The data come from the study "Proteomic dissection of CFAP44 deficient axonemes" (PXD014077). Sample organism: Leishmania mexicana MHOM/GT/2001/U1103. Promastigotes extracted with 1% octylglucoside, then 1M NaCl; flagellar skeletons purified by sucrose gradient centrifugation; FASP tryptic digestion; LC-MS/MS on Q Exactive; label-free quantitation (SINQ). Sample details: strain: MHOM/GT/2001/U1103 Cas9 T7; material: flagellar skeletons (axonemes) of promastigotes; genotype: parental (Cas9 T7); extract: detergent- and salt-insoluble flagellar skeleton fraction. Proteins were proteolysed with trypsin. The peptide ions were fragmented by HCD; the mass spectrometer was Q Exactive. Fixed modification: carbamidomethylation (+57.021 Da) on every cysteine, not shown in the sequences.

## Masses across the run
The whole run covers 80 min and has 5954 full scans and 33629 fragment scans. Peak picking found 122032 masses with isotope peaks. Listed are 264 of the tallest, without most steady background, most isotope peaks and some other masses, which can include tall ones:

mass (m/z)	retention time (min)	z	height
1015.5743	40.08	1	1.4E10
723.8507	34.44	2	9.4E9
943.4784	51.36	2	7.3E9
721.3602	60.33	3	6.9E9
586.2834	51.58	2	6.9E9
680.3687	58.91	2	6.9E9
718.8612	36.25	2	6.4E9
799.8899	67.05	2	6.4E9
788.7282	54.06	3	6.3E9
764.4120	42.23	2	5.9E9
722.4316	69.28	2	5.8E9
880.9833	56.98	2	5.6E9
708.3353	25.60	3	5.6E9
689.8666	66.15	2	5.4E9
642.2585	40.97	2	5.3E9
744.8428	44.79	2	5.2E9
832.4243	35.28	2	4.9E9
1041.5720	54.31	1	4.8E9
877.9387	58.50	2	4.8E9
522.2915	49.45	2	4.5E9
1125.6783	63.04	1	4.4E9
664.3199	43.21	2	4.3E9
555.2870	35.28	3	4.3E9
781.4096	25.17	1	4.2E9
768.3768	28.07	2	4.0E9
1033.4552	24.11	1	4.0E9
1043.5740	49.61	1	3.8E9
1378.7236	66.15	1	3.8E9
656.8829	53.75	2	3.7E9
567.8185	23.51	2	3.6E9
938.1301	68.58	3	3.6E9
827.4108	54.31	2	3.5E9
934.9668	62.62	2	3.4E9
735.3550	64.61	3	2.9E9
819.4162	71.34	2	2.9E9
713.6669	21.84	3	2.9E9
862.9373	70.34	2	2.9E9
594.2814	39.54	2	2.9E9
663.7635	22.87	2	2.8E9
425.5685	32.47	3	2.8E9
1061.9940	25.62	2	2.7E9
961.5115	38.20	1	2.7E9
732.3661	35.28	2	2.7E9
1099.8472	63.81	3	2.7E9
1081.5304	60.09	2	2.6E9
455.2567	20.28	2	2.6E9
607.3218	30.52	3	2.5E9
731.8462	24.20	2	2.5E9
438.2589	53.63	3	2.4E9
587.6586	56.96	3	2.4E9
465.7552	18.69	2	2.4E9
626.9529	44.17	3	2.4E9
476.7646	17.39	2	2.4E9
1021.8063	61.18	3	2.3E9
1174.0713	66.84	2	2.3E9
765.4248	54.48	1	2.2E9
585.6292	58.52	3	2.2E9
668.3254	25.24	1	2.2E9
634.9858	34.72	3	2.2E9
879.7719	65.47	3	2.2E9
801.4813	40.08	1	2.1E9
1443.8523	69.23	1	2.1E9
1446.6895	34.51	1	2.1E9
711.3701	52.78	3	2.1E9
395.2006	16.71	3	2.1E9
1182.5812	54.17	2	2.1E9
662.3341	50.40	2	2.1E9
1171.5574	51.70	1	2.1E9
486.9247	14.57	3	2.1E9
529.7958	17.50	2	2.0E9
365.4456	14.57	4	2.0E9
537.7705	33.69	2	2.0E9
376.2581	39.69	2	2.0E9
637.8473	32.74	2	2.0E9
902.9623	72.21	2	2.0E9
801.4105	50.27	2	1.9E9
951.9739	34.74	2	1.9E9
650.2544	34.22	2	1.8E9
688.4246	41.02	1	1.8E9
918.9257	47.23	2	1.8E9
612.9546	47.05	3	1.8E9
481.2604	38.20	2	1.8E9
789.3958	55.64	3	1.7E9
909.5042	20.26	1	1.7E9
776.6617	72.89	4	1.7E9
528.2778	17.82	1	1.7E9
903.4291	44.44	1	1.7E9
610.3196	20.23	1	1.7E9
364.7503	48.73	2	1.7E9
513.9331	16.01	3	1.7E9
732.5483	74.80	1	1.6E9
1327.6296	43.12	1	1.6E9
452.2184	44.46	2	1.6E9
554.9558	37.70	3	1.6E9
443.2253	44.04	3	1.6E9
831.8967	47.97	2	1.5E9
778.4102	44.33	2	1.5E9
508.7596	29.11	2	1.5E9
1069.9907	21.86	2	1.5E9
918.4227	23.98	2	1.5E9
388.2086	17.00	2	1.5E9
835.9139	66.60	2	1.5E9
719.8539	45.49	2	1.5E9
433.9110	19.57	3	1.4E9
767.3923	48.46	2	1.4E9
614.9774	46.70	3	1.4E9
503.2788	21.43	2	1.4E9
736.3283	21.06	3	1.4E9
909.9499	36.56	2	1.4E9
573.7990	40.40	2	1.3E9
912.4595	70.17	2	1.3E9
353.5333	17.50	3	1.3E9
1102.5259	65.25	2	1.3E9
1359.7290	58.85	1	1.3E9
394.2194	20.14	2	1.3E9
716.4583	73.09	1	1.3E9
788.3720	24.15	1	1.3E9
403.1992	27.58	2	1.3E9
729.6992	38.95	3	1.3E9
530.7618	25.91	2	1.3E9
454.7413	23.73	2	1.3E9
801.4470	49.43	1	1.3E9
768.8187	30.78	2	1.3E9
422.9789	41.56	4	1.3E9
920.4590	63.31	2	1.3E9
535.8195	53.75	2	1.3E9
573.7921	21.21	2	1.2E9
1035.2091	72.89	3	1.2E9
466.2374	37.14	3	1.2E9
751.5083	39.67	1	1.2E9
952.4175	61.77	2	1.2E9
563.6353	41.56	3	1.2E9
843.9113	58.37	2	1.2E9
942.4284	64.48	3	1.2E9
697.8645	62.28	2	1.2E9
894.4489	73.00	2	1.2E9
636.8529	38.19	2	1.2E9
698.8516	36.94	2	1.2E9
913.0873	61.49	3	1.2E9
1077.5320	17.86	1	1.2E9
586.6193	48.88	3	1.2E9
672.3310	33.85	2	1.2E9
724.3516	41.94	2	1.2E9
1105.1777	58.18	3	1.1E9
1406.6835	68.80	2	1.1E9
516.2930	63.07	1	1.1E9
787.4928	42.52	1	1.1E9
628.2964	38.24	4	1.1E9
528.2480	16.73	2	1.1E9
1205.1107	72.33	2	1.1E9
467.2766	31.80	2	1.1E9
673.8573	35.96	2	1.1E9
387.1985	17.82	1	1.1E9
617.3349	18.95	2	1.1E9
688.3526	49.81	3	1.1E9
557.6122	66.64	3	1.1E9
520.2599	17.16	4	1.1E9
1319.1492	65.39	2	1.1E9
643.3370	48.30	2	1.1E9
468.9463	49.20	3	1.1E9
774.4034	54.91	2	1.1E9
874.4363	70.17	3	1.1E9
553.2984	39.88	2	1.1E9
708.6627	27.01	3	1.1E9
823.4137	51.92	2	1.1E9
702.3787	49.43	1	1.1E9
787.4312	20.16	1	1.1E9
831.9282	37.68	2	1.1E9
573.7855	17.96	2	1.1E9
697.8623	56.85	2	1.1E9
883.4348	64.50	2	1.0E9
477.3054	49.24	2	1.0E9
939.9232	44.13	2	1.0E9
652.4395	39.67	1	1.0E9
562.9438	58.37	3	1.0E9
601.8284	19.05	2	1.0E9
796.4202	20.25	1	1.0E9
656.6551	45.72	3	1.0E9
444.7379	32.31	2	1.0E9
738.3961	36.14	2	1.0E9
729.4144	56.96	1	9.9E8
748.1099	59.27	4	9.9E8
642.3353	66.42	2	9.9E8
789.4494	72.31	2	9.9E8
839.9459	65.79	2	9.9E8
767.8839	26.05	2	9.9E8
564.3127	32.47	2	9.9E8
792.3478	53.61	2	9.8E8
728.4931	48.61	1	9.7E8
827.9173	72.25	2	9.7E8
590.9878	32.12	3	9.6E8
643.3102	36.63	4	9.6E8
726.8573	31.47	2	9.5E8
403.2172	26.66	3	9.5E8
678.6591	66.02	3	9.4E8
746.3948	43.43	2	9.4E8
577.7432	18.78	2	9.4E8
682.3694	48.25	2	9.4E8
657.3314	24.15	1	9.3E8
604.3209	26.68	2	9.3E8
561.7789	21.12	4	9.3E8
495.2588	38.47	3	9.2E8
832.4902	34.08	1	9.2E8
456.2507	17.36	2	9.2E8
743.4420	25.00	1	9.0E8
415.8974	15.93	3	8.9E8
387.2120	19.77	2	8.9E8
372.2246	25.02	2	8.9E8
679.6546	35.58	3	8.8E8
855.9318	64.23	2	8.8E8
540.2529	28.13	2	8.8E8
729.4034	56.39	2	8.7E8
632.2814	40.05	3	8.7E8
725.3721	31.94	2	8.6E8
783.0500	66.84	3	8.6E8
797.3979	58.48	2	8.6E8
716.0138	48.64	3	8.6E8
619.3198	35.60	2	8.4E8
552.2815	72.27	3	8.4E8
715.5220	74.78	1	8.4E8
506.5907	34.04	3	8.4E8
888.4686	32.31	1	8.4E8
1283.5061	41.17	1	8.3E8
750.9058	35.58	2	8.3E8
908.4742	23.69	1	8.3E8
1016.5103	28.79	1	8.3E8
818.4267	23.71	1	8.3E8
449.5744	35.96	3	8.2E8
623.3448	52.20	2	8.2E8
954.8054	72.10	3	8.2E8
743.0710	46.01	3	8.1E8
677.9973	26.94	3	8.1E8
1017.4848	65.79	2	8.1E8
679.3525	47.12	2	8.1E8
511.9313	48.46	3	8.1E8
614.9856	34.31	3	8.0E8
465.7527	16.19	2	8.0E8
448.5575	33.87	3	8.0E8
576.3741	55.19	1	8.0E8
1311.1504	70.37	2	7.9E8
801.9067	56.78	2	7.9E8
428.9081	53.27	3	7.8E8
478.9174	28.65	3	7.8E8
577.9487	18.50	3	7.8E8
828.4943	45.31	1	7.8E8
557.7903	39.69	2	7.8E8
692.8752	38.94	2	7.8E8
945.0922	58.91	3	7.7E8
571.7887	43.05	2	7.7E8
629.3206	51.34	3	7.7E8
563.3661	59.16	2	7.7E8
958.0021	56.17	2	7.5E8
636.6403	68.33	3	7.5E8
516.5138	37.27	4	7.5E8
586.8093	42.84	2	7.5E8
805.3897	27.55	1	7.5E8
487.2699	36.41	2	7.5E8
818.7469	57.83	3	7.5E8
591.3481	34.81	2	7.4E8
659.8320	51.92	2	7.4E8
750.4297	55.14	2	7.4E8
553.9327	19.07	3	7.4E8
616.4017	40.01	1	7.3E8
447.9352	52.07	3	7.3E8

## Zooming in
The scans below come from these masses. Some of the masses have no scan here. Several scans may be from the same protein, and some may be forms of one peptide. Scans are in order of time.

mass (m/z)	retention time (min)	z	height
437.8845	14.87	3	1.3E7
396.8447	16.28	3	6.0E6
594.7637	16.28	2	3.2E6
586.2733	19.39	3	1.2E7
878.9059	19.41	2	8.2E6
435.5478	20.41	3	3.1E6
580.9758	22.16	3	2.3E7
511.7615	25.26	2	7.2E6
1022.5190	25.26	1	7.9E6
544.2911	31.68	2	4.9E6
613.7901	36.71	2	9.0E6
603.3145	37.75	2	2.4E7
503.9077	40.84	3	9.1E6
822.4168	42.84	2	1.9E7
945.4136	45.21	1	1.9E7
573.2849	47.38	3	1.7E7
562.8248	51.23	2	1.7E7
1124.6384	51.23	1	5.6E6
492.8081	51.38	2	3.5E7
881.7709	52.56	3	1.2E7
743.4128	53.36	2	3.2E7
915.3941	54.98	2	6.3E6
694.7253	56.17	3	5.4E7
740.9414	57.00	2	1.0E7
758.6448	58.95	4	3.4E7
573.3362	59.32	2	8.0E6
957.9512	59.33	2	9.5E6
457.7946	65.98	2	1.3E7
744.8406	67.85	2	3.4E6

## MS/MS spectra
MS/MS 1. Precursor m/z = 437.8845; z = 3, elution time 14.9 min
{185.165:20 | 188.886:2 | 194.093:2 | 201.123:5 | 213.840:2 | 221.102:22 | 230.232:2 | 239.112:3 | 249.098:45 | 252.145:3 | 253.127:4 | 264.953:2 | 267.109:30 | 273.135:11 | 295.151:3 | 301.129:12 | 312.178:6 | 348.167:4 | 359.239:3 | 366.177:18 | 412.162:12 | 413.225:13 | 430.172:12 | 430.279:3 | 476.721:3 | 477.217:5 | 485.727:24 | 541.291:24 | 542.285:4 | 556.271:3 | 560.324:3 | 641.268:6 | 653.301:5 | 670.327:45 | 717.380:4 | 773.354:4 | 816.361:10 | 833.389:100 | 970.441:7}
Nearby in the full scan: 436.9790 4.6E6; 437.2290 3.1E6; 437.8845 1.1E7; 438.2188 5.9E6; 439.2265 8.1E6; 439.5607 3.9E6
Peak labels: 312.178 y2 +HR, 413.225 y3 +T, 541.291 y4 +Q, 670.327 y5 +E, 833.389 y6 +Y, 970.441 y7 +H, 485.727 y7(2+), 295.151 y2-NH3, 653.301 y5-NH3, 816.361 y6-NH3, 476.721 y7-H2O(2+), 477.217 y7-NH3(2+), 185.165 a2, 221.102 int. TH-H2O, 239.112 int. TH, 249.098 int. EH-H2O, 267.109 int. EH, 273.135 int. HY-CO, 301.129 int. HY, 348.167 int. VEH-H2O, 366.177 int. VEH, 412.162 int. EHY-H2O, 430.172 int. EHY
Putative peptide: IVEHYEQTHR, probability 99%

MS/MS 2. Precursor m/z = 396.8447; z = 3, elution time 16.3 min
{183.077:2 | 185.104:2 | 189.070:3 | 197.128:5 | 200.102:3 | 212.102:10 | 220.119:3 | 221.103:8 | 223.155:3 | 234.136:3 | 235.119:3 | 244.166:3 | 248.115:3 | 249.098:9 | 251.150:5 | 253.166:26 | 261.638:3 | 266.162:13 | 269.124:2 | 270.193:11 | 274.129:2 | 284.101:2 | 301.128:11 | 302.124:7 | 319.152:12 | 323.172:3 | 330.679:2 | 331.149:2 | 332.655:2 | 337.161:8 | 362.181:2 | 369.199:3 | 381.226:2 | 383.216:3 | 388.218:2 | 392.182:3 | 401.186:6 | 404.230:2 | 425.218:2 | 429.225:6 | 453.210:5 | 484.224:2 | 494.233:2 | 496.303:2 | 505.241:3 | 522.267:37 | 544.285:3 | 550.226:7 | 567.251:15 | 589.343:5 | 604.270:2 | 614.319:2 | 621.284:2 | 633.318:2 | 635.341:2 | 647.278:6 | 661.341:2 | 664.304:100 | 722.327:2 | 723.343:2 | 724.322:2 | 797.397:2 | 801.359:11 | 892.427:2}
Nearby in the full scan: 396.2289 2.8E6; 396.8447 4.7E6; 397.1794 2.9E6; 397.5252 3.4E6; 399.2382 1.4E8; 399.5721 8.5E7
Peak labels: 453.210 y3 +YDR, 567.251 y4 +N, 664.304 y5 +P, 332.655 y5(2+), 801.359 y6 +H, 401.186 y6(2+), 189.070 b2 +GM, 550.226 y4-NH3, 647.278 y5-NH3, 392.182 y6-H2O(2+), 604.270 b6-H2O, 337.161 int. AQH
Putative peptide: GMAQHPNYDR, probability 99%

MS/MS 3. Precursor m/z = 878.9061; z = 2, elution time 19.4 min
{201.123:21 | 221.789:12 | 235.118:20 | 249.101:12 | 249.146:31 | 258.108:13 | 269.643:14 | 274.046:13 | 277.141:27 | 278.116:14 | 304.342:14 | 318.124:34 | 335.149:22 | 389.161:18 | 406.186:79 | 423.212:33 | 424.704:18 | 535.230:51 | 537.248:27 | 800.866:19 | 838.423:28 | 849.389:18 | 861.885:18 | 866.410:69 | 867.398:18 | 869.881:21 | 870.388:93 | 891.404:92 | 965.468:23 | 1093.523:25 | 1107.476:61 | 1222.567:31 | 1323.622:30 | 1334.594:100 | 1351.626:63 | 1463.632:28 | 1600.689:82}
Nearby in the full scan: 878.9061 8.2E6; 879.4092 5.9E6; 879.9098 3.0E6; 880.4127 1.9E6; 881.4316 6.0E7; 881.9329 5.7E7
Peak labels: 335.149 y2 +CR, 406.186 y3 +A, 535.230 y4 +E, 891.404 y7 +VQE, 1107.476 y9 +SE, 1334.594 y11 +NI, 1463.632 y12 +E, 1600.689 y13 +H, 800.866 y13(2+), 423.212 b3 +RHE, 537.248 b4 +N, 866.410 b7 +ISE, 965.468 b8 +V, 1093.523 b9 +Q, 1222.567 b10 +E, 1351.626 b11 +E, 318.124 y2-NH3, 389.161 y3-NH3, 277.141 b2-NH3, 849.389 b7-NH3, 424.704 b7-H2O(2+), 1323.622 a11, 870.388 precursor-NH3(2+), 201.123 int. IS, 258.108 int. QE
Putative peptide: RHENISEVQEEACR, probability 99%

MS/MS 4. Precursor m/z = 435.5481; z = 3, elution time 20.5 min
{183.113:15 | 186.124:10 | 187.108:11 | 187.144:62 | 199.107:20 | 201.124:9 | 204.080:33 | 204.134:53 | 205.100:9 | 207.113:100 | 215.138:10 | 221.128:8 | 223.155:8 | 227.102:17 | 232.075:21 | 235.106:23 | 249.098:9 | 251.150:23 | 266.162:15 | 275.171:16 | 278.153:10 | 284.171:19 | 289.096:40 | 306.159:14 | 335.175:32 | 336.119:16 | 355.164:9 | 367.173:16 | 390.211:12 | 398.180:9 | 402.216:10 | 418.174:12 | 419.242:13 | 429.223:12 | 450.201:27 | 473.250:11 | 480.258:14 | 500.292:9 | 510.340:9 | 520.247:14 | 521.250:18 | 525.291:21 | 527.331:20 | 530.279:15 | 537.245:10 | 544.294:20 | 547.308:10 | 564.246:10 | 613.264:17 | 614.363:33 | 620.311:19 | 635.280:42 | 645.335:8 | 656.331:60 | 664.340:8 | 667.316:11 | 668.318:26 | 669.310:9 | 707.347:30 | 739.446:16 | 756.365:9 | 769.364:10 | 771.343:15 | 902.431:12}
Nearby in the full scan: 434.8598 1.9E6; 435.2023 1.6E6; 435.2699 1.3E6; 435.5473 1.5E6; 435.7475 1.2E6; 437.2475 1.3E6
Peak labels: none
Putative peptide: unidentified

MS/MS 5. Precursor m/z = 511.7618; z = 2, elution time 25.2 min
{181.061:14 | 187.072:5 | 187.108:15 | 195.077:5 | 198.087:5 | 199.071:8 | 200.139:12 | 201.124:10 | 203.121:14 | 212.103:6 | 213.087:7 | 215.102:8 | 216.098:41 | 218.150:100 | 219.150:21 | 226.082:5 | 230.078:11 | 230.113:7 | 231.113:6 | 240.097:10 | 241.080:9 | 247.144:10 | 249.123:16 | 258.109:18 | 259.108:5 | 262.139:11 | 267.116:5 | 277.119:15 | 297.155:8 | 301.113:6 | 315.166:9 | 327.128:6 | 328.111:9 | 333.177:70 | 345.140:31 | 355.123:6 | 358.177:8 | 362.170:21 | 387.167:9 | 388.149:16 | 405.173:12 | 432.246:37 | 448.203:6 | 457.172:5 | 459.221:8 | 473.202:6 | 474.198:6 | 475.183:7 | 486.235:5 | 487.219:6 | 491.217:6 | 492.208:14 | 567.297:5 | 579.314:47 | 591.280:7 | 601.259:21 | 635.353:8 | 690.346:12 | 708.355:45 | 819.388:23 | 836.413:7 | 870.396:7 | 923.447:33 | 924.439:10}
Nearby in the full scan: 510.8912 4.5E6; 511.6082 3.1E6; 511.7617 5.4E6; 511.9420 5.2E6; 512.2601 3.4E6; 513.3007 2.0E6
Peak labels: 218.150 y2 +AK, 333.177 y3 +D, 432.246 y4 +V, 579.314 y5 +F, 708.355 y6 +E, 836.413 y7 +Q, 923.447 y8 +S, 187.108 b2 +VS, 315.166 b3 +Q, 591.280 b5 +EF, 690.346 b6 +V, 200.139 y2-H2O, 201.124 y2-NH3, 819.388 y7-NH3, 297.155 b3-H2O, 187.072 int. DA, 198.087 int. SQ-H2O, 215.102 int. VD, 216.098 int. SQ, 219.150 int. FV-CO, 230.113 int. QE-CO, 240.097 int. QE-H2O, 247.144 int. FV, 249.123 int. EF-CO, 258.109 int. QE, 259.108 int. EF-H2O, 277.119 int. EF, 327.128 int. SQE-H2O, 345.140 int. SQE, 362.170 int. FVD, 491.217 int. EFVD, 492.208 int. SQEF
Putative peptide: VSQEFVDAK, probability 99%

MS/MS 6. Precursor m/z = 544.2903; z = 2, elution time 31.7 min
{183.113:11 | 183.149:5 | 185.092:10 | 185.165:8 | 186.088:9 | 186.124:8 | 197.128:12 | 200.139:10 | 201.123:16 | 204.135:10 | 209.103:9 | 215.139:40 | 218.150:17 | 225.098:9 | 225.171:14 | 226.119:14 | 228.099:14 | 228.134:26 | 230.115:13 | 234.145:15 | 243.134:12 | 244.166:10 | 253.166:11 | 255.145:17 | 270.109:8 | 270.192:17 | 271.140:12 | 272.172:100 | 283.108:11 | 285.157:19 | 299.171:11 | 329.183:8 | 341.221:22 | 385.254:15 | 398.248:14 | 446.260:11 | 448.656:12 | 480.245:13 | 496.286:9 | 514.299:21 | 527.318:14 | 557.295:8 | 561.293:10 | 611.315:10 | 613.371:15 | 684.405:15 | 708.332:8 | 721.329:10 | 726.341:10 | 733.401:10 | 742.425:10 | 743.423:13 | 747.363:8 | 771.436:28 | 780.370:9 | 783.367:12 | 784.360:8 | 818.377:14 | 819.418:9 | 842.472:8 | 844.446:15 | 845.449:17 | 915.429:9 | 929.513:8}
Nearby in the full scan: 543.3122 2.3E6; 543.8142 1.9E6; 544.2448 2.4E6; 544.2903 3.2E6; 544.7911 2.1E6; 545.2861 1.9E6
Peak labels: 272.172 y2 +PR, 385.254 y3 +L, 514.299 y4 +E, 613.371 y5 +V, 684.405 y6 +A, 771.436 y7 +S, 842.472 y8 +A, 929.513 y9 +S, 255.145 y2-NH3, 496.286 y4-H2O, 228.099 b3-H2O, 230.115 int. ASA, 329.183 int. ASAV
Putative peptide: ASSASAVELPR, probability 99%

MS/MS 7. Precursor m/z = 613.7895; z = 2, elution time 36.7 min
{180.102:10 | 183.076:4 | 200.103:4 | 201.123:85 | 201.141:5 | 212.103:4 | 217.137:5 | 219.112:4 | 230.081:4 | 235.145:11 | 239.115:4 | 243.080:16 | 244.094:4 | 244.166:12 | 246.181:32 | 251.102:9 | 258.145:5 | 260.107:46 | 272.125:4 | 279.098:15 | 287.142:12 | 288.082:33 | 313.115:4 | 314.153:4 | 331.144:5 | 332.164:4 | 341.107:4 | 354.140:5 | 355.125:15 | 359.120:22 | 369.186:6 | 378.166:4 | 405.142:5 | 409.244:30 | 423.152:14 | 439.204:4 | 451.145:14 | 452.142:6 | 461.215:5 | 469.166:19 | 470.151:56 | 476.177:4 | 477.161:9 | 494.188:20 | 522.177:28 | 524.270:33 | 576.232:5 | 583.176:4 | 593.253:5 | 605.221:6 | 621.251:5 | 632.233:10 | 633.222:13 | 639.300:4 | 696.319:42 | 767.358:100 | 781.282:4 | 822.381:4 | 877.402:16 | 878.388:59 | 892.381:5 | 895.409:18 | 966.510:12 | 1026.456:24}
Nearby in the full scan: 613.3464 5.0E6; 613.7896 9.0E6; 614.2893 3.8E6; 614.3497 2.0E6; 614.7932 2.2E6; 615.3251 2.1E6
Peak labels: 246.181 y2 +VK, 409.244 y3 +Y, 524.270 y4 +D, 639.300 y5 +D, 696.319 y6 +G, 767.358 y7 +A, 895.409 y8 +Q, 1026.456 y9 +M, 201.123 b2 +SL, 332.164 b3 +M, 877.402 y8-H2O, 878.388 y8-NH3, 439.204 y8-H2O(2+), 314.153 b3-H2O, 200.103 int. QA, 244.094 int. AGD, 251.102 int. DY-CO, 260.107 int. MQ, 279.098 int. DY, 288.082 int. GDD, 331.144 int. MQA, 359.120 int. AGDD, 378.166 int. DYV, 451.145 int. GDDY
Putative peptide: SLMQAGDDYVK, probability 99%

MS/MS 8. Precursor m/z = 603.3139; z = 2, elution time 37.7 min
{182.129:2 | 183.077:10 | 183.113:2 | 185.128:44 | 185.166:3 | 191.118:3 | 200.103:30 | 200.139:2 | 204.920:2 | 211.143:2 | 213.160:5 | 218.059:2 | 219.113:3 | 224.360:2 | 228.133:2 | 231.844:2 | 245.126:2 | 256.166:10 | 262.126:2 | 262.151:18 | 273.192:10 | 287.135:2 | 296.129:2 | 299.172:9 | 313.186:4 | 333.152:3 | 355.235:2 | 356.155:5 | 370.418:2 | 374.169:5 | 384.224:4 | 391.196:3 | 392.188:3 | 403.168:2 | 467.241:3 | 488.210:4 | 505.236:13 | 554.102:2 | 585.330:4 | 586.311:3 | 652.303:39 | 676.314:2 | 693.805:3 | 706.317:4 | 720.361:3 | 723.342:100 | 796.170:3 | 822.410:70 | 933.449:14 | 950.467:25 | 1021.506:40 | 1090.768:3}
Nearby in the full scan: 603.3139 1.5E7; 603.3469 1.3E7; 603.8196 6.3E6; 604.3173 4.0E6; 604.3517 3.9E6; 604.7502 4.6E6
Peak labels: 391.196 y3 +SER, 505.236 y4 +N, 652.303 y5 +F, 723.342 y6 +A, 822.410 y7 +V, 950.467 y8 +Q, 1021.506 y9 +A, 185.128 b2 +AL, 256.166 b3 +A, 384.224 b4 +Q, 287.135 y2-NH3, 374.169 y3-NH3, 488.210 y4-NH3, 706.317 y6-NH3, 933.449 y8-NH3, 191.118 int. AF-CO, 200.103 int. AQ, 200.139 int. QV-CO, 219.113 int. AF, 228.133 int. QV, 299.172 int. AQV, 313.186 int. LAQ
Putative peptide: ALAQVAFNSER, probability 90%

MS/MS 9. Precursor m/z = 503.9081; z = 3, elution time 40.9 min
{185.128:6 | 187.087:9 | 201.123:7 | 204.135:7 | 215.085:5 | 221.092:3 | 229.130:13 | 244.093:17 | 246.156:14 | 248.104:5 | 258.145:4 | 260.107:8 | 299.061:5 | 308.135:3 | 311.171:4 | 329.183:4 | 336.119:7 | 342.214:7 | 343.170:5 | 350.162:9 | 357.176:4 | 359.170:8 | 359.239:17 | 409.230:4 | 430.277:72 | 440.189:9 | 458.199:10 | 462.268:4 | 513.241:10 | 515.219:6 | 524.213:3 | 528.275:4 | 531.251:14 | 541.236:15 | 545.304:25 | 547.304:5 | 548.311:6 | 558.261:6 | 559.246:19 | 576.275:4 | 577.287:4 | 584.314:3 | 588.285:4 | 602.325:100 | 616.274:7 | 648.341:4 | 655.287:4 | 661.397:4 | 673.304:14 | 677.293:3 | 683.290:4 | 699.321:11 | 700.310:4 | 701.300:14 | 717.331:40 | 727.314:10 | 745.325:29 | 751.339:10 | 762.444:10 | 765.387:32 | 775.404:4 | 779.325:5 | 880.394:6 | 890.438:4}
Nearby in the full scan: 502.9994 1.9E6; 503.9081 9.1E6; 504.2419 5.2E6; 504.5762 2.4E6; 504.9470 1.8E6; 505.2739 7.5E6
Peak labels: 246.156 y2 +AR, 359.239 y3 +L, 430.277 y4 +A, 545.304 y5 +D, 602.325 y6 +G, 765.387 y7 +Y, 343.170 b3 +EGR, 458.199 b4 +D, 559.246 b5 +T, 745.325 b6 +W, 229.130 y2-NH3, 342.214 y3-NH3, 528.275 y5-NH3, 584.314 y6-H2O, 440.189 b4-H2O, 221.092 b4-NH3(2+), 541.236 b5-H2O, 727.314 b6-H2O, 531.251 a5, 717.331 a6, 185.128 int. AL, 244.093 int. GDA, 336.119 int. YGD, 357.176 int. GDAL
Putative peptide: EGRDTWYGDALAR, probability 99%

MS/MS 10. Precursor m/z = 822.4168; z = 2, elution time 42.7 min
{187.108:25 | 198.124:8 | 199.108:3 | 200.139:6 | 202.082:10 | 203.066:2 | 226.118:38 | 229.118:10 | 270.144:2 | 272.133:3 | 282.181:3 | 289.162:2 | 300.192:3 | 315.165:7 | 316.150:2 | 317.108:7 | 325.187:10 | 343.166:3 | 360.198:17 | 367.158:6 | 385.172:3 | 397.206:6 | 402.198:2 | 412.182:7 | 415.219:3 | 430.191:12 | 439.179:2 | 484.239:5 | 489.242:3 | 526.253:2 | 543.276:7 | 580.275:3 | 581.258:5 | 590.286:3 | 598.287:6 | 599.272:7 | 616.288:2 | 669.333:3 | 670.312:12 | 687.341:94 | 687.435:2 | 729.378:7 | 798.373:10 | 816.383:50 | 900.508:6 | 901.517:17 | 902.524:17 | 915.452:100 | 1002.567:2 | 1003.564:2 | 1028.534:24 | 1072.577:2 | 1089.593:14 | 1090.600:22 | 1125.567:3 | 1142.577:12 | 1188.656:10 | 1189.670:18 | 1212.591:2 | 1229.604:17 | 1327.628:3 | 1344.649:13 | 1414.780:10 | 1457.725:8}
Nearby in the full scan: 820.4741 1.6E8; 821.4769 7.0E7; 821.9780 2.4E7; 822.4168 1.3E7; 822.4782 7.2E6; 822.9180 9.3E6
Peak labels: 289.162 y2 +NR, 360.198 y3 +A, 489.242 y4 +E, 590.286 y5 +T, 687.341 y6 +P, 816.383 y7 +E, 915.452 y8 +V, 1028.534 y9 +I, 1142.577 y10 +N, 1229.604 y11 +S, 1344.649 y12 +D, 1457.725 y13 +L, 187.108 b2 +SV, 300.192 b3 +L, 415.219 b4 +D, 616.288 b6 +SN, 729.378 b7 +I, 272.133 y2-NH3, 669.333 y6-H2O, 670.312 y6-NH3, 798.373 y7-H2O, 1212.591 y11-NH3, 282.181 b3-H2O, 397.206 b4-H2O, 484.239 b5-H2O, 598.287 b6-H2O, 599.272 b6-NH3, 199.108 int. PT, 202.082 int. SN, 203.066 int. DS, 229.118 int. LD, 315.165 int. SNI, 316.150 int. LDS, 317.108 int. DSN, 430.191 int. LDSN
Putative peptide: SVLDSNIVEPTEANR, probability 99%

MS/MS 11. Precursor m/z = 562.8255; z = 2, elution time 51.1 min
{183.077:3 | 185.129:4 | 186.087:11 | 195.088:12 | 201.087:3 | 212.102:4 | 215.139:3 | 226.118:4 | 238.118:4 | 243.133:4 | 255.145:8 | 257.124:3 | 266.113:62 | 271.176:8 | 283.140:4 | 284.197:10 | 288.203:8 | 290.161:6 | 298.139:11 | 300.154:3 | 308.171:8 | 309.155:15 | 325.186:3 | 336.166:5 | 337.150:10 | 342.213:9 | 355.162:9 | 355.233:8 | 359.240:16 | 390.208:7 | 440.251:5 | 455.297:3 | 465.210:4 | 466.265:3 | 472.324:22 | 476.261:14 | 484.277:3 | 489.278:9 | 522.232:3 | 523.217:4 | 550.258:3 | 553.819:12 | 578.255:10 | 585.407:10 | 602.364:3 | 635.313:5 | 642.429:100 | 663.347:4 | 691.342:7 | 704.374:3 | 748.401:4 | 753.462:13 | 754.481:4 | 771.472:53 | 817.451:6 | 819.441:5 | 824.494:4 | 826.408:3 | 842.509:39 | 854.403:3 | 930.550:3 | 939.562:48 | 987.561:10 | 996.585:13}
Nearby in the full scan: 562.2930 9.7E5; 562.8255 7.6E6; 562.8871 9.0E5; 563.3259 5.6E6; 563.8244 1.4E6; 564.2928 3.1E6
Peak labels: 288.203 y2 +IR, 359.240 y3 +A, 472.324 y4 +L, 585.407 y5 +L, 642.429 y6 +G, 771.472 y7 +E, 842.509 y8 +A, 939.562 y9 +P, 996.585 y10 +G, 186.087 b2 +QG, 283.140 b3 +P, 271.176 y2-NH3, 342.213 y3-NH3, 455.297 y4-NH3, 753.462 y7-H2O, 824.494 y8-H2O, 266.113 b3-NH3, 336.166 b4-H2O, 337.150 b4-NH3, 465.210 b5-H2O, 522.232 b6-H2O, 523.217 b6-NH3, 635.313 b7-H2O, 748.401 b8-H2O, 819.441 b9-H2O, 255.145 a3, 553.819 precursor-H2O(2+), 183.077 int. AE-H2O, 185.129 int. LA, 201.087 int. AE, 226.118 int. GPA, 284.197 int. GLL, 298.139 int. PAE, 300.154 int. EGL, 355.162 int. GPAE, 355.233 int. GLLA
Putative peptide: QGPAEGLLAIR, probability 99%

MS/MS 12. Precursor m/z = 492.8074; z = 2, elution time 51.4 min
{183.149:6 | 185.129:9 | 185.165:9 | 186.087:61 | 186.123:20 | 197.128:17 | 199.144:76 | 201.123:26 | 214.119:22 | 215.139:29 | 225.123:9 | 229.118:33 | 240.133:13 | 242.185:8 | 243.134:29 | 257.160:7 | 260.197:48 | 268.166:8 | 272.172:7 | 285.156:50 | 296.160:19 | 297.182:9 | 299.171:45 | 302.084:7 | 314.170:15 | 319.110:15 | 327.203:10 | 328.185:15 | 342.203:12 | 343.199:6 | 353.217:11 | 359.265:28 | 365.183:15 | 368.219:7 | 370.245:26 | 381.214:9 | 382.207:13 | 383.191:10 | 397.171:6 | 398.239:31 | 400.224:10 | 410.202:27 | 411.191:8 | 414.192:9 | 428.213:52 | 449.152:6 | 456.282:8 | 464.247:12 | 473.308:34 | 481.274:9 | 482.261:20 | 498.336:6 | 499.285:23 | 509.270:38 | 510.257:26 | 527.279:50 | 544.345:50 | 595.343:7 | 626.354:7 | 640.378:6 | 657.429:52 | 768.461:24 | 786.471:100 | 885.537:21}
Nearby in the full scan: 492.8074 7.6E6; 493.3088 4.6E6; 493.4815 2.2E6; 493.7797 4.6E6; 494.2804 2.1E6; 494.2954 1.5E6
Peak labels: 260.197 y2 +LK, 359.265 y3 +V, 473.308 y4 +N, 544.345 y5 +A, 657.429 y6 +L, 786.471 y7 +E, 885.537 y8 +V, 199.144 b2 +VV, 328.185 b3 +E, 626.354 b6 +LAN, 242.185 y2-H2O, 456.282 y4-NH3, 768.461 y7-H2O, 285.156 int. ANV, 296.160 int. ELA-H2O, 299.171 int. LAN, 314.170 int. ELA, 327.203 int. NVL, 342.203 int. VEL, 398.239 int. LANV, 428.213 int. ELAN
Putative peptide: VVELANVLK, probability 99%

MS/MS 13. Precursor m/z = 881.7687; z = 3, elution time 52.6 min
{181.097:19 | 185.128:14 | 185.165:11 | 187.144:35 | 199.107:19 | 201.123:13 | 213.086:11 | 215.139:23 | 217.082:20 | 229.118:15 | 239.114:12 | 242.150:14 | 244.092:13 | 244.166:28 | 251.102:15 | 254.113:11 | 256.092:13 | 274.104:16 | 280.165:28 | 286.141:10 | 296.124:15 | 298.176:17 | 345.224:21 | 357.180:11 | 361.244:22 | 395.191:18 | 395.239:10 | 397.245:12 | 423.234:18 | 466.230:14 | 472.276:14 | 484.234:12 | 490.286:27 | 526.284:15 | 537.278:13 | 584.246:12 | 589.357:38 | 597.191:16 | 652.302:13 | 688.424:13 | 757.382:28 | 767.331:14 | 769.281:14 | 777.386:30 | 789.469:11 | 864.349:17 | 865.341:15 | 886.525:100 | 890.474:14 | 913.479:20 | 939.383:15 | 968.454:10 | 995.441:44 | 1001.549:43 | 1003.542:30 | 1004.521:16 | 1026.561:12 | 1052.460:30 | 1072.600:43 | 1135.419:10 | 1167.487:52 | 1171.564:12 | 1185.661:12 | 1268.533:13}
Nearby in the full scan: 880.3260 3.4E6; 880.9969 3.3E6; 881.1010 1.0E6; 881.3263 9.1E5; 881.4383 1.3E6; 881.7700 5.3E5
Peak labels: 361.244 y3 +TLK, 490.286 y4 +E, 589.357 y5 +V, 688.424 y6 +V, 789.469 y7 +T, 395.239 y7(2+), 886.525 y8 +P, 1001.549 y9 +D, 1185.661 y11 +LA, 185.128 b2 +IA, 423.234 b4 +TH, 537.278 b5 +N, 652.302 b6 +D, 767.331 b7 +D, 995.441 b9 +DL, 1052.460 b10 +G, 1167.487 b11 +D, 584.246 b11(2+), 1268.533 b12 +T, 472.276 y4-H2O, 864.349 b8-H2O, 865.341 b8-NH3, 181.097 int. PT-H2O, 187.144 int. TL-CO, 199.107 int. PT, 201.123 int. TV, 213.086 int. DP, 215.139 int. TL, 217.082 int. DT, 229.118 int. DL, 239.114 int. TH, 256.092 int. GDT-H2O, 274.104 int. GDT, 280.165 int. PTV-H2O, 286.141 int. DLG, 298.176 int. PTV, 397.245 int. PTVV, 526.284 int. PTVVE
Putative peptide: IATHNDDDLGDTSTLADPTVVETLK as its M+2 isotope, probability 99%

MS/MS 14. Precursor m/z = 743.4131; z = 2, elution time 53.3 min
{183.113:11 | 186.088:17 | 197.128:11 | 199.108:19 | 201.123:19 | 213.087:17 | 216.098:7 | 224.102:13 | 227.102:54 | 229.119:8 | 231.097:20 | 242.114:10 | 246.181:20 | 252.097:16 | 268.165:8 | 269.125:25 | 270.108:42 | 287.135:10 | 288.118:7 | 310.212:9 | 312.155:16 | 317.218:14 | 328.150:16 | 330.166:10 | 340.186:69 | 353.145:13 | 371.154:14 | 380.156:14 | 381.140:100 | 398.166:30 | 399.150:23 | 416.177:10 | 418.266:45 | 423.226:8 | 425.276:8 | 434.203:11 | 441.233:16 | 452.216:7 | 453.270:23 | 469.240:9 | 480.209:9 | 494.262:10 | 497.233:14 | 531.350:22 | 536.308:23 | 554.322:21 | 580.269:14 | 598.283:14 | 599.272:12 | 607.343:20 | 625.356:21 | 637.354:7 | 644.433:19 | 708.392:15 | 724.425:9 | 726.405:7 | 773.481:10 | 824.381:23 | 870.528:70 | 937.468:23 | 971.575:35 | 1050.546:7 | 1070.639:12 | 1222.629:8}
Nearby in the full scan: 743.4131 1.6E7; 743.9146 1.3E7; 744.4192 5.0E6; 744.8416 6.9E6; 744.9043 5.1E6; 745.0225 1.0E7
Peak labels: 246.181 y2 +VK, 317.218 y3 +A, 418.266 y4 +T, 531.350 y5 +L, 644.433 y6 +L, 773.481 y7 +E, 870.528 y8 +P, 971.575 y9 +T, 1070.639 y10 +V, 186.088 b2 +QG, 287.135 b3 +T, 416.177 b4 +E, 269.125 b3-H2O, 270.108 b3-NH3, 398.166 b4-H2O, 399.150 b4-NH3, 497.233 b5-H2O, 598.283 b6-H2O, 599.272 b6-NH3, 824.381 b8-H2O, 937.468 b9-H2O, 1050.546 b10-H2O, 1222.629 b12-H2O, 183.113 int. VT-H2O, 199.108 int. TP, 201.123 int. VT, 213.087 int. TE-H2O, 227.102 int. PE, 229.119 int. EV, 231.097 int. TE, 288.118 int. GTE, 312.155 int. TEV-H2O, 328.150 int. TPE, 330.166 int. TEV, 340.186 int. PEL, 441.233 int. TPEL, 453.270 int. PELL, 554.322 int. PELLT, 625.356 int. PELLTA
Putative peptide: QGTEVTPELLTAVK, probability 99%

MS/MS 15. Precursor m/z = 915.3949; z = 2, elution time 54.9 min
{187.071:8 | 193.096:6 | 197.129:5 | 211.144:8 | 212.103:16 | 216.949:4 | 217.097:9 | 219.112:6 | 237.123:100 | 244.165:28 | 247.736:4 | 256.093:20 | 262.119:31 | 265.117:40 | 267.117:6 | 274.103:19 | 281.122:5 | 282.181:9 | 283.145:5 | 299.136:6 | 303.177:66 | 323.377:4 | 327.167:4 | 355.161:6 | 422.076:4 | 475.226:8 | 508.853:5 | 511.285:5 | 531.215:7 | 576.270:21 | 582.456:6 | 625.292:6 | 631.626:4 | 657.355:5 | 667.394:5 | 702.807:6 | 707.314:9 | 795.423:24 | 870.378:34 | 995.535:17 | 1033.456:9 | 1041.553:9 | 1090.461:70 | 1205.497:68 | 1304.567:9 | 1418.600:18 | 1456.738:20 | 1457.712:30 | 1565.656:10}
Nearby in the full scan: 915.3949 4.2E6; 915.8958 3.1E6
Peak labels: 303.177 y3 +GAR, 475.226 y5 +GD, 576.270 y6 +T, 707.314 y7 +M, 870.378 y8 +Y, 1033.456 y9 +Y, 1090.461 y10 +G, 1205.497 y11 +D, 1304.567 y12 +V, 1418.600 y13 +N, 1565.656 y14 +F, 265.117 b2 +TY, 625.292 b5 +FNV, 237.123 a2, 256.093 int. TGD-H2O, 262.119 int. FN, 274.103 int. TGD
Putative peptide: TYFNVDGYYMTGDGAR, probability 99%

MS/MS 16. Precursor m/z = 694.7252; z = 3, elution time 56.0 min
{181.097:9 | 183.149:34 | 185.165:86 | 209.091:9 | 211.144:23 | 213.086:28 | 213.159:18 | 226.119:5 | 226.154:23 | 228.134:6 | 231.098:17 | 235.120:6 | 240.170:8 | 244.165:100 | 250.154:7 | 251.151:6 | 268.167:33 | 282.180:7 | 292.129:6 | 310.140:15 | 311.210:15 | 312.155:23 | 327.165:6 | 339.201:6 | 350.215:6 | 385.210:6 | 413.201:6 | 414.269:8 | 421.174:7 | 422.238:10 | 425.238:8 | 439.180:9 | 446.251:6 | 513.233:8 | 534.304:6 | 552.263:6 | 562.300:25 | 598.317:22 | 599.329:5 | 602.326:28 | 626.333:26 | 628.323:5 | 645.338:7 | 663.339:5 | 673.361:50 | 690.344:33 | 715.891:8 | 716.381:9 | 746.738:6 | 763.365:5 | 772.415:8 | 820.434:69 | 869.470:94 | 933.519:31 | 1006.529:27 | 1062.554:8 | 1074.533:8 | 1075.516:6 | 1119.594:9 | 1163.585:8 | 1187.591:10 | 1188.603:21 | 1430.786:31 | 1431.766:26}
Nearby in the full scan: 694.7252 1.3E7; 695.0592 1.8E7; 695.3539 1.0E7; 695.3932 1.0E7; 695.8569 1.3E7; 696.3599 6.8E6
Peak labels: 244.165 y2 +PK, 414.269 y4 +GL, 772.415 y7 +TQE, 869.470 y8 +P, 1006.529 y9 +H, 1119.594 y10 +L, 715.891 y13(2+) +PDV, 213.159 b2 +VI, 226.154 y2-H2O, 185.165 a2, 268.167 int. IGP, 282.180 int. PLA, 312.155 int. PDV, 327.165 int. PTQ, 339.201 int. GPLA, 350.215 int. VLH, 413.201 int. TPDV, 425.238 int. PDVL, 513.233 int. PTQEG, 562.300 int. PDVLH
Putative peptide: VIGPLATPDVLHPTQEGLPK, probability 90%
Another precursor seems to contribute: EPTELFAAINER (2+, m/z 695.35): 602.326 y5, 673.361 y6, 820.434 y7, 933.519 y8, 1062.554 y9

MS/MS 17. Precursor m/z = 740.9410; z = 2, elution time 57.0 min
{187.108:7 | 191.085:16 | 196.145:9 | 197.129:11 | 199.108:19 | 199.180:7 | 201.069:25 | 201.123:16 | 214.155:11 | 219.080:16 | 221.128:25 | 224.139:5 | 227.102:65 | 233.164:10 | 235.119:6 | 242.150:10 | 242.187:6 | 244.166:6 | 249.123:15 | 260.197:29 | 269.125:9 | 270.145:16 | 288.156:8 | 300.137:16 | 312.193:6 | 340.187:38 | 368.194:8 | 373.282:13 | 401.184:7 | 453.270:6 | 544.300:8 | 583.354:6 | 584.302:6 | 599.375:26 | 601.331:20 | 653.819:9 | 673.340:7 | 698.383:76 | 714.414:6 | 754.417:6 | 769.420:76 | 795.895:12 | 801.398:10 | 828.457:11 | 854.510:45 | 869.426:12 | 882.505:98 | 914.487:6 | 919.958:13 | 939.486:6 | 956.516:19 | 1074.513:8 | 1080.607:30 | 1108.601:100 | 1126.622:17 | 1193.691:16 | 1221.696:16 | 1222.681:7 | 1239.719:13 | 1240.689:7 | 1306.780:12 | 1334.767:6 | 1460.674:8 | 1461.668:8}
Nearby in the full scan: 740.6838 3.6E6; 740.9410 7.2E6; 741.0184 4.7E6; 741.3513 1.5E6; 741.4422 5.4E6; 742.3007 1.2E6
Peak labels: 260.197 y2 +LK, 373.282 y3 +I, 599.375 y5 +PE, 583.354 b5, 698.383 b6 +D, 769.420 b7 +A, 882.505 b8 +I, 1108.601 b10 +PE, 1334.767 b12 +IL, 242.187 y2-H2O, 269.125 b2-NH3, 368.194 b3-NH3, 854.510 a8, 1080.607 a10, 1306.780 a12, 340.187 int. IPE, 453.270 int. IPEI
Putative peptide: ERVVVDAIPEILK, probability 95%

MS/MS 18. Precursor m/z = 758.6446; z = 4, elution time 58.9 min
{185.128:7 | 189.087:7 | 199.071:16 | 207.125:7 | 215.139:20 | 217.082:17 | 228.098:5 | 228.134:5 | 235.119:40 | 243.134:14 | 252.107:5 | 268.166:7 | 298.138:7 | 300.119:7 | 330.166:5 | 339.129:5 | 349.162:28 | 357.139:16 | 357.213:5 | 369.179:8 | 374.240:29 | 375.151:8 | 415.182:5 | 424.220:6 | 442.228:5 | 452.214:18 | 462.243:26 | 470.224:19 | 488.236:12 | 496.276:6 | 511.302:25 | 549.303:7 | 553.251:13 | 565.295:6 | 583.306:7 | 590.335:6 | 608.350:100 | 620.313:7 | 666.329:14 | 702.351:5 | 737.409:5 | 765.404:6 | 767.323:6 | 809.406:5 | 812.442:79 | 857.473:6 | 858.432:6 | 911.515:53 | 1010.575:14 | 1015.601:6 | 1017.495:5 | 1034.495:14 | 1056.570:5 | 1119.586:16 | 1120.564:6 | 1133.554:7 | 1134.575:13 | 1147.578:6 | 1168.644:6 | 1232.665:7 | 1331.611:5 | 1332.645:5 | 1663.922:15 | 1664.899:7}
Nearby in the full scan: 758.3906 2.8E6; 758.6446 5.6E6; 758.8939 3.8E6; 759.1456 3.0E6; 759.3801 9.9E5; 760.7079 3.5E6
Peak labels: 374.240 y3 +NIK, 511.302 y4 +H, 608.350 y5 +P, 812.442 y7 +GF, 911.515 y8 +V, 1010.575 y9 +V, 1168.644 y11 +SA, 1663.922 y16, 488.236 b5, 357.213 y3-NH3, 470.224 b5-H2O, 583.306 b6-H2O, 809.406 b16-NH3(2+), 858.432 b17-H2O(2+), 189.087 int. TS, 199.071 int. SE-H2O, 207.125 int. HP-CO, 215.139 int. EI-CO, 217.082 int. SE, 228.134 int. NI, 235.119 int. HP, 243.134 int. EI, 252.107 int. HN, 268.166 int. PAV, 330.166 int. SEI, 349.162 int. PHN, 375.151 int. GTSE, 415.182 int. EDAV, 462.243 int. PHNI, 496.276 int. PAVVE
Putative peptide: IGTSEIEDAVNTHPAVVESAVVGFPHNIK as its M+1 isotope, probability 85%

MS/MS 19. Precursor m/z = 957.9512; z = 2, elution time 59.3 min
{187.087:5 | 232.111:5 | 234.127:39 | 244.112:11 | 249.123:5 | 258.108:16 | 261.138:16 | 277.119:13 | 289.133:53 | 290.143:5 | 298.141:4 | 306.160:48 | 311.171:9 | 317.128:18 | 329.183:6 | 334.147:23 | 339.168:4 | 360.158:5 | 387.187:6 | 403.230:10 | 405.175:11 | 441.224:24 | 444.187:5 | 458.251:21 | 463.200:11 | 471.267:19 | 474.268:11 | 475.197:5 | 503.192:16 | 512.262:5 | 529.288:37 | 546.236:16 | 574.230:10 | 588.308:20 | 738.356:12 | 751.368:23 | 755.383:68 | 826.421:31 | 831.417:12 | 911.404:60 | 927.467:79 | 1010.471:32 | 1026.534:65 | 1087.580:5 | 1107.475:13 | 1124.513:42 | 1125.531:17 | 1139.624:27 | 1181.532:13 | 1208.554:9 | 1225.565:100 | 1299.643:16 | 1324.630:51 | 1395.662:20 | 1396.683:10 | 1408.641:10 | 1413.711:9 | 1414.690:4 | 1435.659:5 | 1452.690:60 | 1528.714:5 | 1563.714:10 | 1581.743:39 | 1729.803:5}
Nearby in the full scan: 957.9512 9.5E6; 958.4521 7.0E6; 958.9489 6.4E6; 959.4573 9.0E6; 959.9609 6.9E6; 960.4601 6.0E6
Peak labels: 290.143 y2 +DR, 403.230 y3 +L, 474.268 y4 +A, 588.308 y5 +N, 751.368 y6 +Y, 911.404 y7 +C, 1010.471 y8 +V, 1124.513 y9 +N, 1225.565 y10 +T, 1324.630 y11 +V, 1395.662 y12 +A, 1452.690 y13 +G, 1581.743 y14 +E, 463.200 b3 +WFE, 1107.475 y9-NH3, 1208.554 y10-NH3, 1435.659 y13-NH3, 1563.714 y14-H2O, 306.160 a2, 249.123 int. FE-CO, 258.108 int. EGA, 277.119 int. FE, 329.183 int. GAVT, 405.175 int. FEGA, 475.197 int. TNVC
Putative peptide: WFEGAVTNVCYNALDR, probability 90%

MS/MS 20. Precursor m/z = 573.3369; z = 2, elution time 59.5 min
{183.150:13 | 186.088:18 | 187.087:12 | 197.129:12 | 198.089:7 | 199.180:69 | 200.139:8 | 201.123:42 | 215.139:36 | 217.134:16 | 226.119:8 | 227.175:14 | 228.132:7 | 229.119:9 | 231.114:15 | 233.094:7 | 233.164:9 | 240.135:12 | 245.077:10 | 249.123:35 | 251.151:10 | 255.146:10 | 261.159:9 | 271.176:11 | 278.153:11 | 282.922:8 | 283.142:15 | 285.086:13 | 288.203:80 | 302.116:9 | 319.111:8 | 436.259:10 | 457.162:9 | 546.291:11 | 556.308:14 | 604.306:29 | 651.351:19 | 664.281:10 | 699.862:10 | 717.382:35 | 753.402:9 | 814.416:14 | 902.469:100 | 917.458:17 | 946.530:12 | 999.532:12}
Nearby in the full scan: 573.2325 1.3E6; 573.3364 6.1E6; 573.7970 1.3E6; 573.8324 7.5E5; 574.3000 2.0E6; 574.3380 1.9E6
Peak labels: none
Putative peptide: unassigned

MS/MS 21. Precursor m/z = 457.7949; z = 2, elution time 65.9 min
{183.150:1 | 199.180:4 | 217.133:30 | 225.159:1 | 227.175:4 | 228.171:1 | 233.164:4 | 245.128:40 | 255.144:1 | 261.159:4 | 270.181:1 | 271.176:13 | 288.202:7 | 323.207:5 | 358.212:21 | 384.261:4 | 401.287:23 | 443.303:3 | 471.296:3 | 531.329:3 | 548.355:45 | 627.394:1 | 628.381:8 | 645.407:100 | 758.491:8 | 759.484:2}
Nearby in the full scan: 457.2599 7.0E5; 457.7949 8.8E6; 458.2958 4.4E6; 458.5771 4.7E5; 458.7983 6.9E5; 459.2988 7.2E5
Peak labels: 288.202 y2 +IR, 401.287 y3 +I, 548.355 y4 +F, 645.407 y5 +P, 323.207 y5(2+), 758.491 y6 +I, 270.181 b3 +GVI, 271.176 y2-NH3, 384.261 y3-NH3, 531.329 y4-NH3, 628.381 y5-NH3, 199.180 int. II-CO, 217.133 int. PF-CO, 227.175 int. II, 233.164 int. FI-CO, 245.128 int. PF, 261.159 int. FI, 358.212 int. IPF, 471.296 int. IPFI
Putative peptide: GVIPFIIR, probability 99%

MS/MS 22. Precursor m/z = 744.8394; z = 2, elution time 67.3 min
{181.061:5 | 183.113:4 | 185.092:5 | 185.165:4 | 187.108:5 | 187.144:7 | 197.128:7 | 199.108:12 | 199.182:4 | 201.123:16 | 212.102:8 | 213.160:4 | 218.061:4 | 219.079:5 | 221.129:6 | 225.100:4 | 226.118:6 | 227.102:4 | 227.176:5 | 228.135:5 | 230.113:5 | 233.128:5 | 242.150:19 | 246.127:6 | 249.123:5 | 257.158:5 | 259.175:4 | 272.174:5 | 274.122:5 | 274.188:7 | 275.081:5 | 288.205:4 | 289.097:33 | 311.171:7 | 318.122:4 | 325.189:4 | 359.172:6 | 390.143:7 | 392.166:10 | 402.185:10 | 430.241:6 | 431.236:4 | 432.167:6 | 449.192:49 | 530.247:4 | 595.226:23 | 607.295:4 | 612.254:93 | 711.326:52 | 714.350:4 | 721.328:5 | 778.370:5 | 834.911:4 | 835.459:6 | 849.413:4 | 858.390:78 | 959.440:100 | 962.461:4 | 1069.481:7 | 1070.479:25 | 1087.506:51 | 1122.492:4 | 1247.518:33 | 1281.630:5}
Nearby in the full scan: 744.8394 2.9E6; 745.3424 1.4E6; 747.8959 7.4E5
Peak labels: none
Putative peptide: unknown

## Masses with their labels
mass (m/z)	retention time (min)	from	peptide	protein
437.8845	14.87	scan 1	IVEHYEQTHR	LRRK2 ARM repeat domain-containing protein (E9B0K3)
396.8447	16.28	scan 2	GMAQHPNYDR	LRRK2 ARM repeat domain-containing protein (E9B0K3)
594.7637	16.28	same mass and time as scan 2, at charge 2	GMAQHPNYDR	LRRK2 ARM repeat domain-containing protein (E9B0K3)
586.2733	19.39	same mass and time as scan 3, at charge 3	RHENISEVQEEACR	LRRK2 ARM repeat domain-containing protein (E9B0K3)
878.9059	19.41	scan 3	RHENISEVQEEACR	LRRK2 ARM repeat domain-containing protein (E9B0K3)
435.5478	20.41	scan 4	unassigned	-
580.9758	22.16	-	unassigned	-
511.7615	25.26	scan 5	VSQEFVDAK	LRRK2 ARM repeat domain-containing protein (E9B0K3)
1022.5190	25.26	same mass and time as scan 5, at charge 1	VSQEFVDAK	LRRK2 ARM repeat domain-containing protein (E9B0K3)
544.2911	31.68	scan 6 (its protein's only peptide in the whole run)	ASSASAVELPR	Uncharacterized protein (E9AZZ9) (rests on one peptide)
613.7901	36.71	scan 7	SLMQAGDDYVK	Acetyl-coenzyme A synthetase (E9AW86)
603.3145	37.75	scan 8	ALAQVAFNSER	LRRK2 ARM repeat domain-containing protein (E9B0K3)
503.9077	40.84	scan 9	EGRDTWYGDALAR	Acetyl-coenzyme A synthetase (E9AW86)
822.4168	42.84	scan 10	SVLDSNIVEPTEANR	Acetyl-coenzyme A synthetase (E9AW86)
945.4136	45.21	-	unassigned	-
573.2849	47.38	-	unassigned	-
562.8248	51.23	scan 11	QGPAEGLLAIR	Acetyl-coenzyme A synthetase (E9AW86)
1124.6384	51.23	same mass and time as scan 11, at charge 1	QGPAEGLLAIR	Acetyl-coenzyme A synthetase (E9AW86)
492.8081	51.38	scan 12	VVELANVLK	Acetyl-coenzyme A synthetase (E9AW86)
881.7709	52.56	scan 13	IATHNDDDLGDTSTLADPTVVETLK as its M+2 isotope	Acetyl-coenzyme A synthetase (E9AW86)
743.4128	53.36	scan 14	QGTEVTPELLTAVK	Acetyl-coenzyme A synthetase (E9AW86)
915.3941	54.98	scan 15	TYFNVDGYYMTGDGAR	Acetyl-coenzyme A synthetase (E9AW86)
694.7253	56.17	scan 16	VIGPLATPDVLHPTQEGLPK	Acetyl-coenzyme A synthetase (E9AW86)
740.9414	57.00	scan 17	ERVVVDAIPEILK	LRRK2 ARM repeat domain-containing protein (E9B0K3)
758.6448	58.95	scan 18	IGTSEIEDAVNTHPAVVESAVVGFPHNIK as its M+1 isotope	Acetyl-coenzyme A synthetase (E9AW86)
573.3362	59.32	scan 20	unassigned	-
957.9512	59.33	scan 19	WFEGAVTNVCYNALDR	Acetyl-coenzyme A synthetase (E9AW86)
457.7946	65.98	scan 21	GVIPFIIR	LRRK2 ARM repeat domain-containing protein (E9B0K3)
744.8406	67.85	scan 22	unassigned	-

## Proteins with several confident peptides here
- Scans 1, 2, 3, 5, 8, 17 and 21: 7 peptides of LRRK2 ARM repeat domain-containing protein (LMXM_29_0760, E9B0K3). These scans cover residues 122-130, 406-416, 425-442, 519-532, 676-688 and 777-786 of its 1058 residues.
- Scans 7, 9, 10, 11, 12, 13, 14, 15, 16, 18 and 19: 11 peptides of Acetyl-coenzyme A synthetase (LMXM_23_0710, E9AW86). These scans cover residues 27-41, 104-119, 152-160, 269-281, 405-415, 500-510, 530-545, 569-597, 609-622, 628-647 and 661-685 of its 695 residues.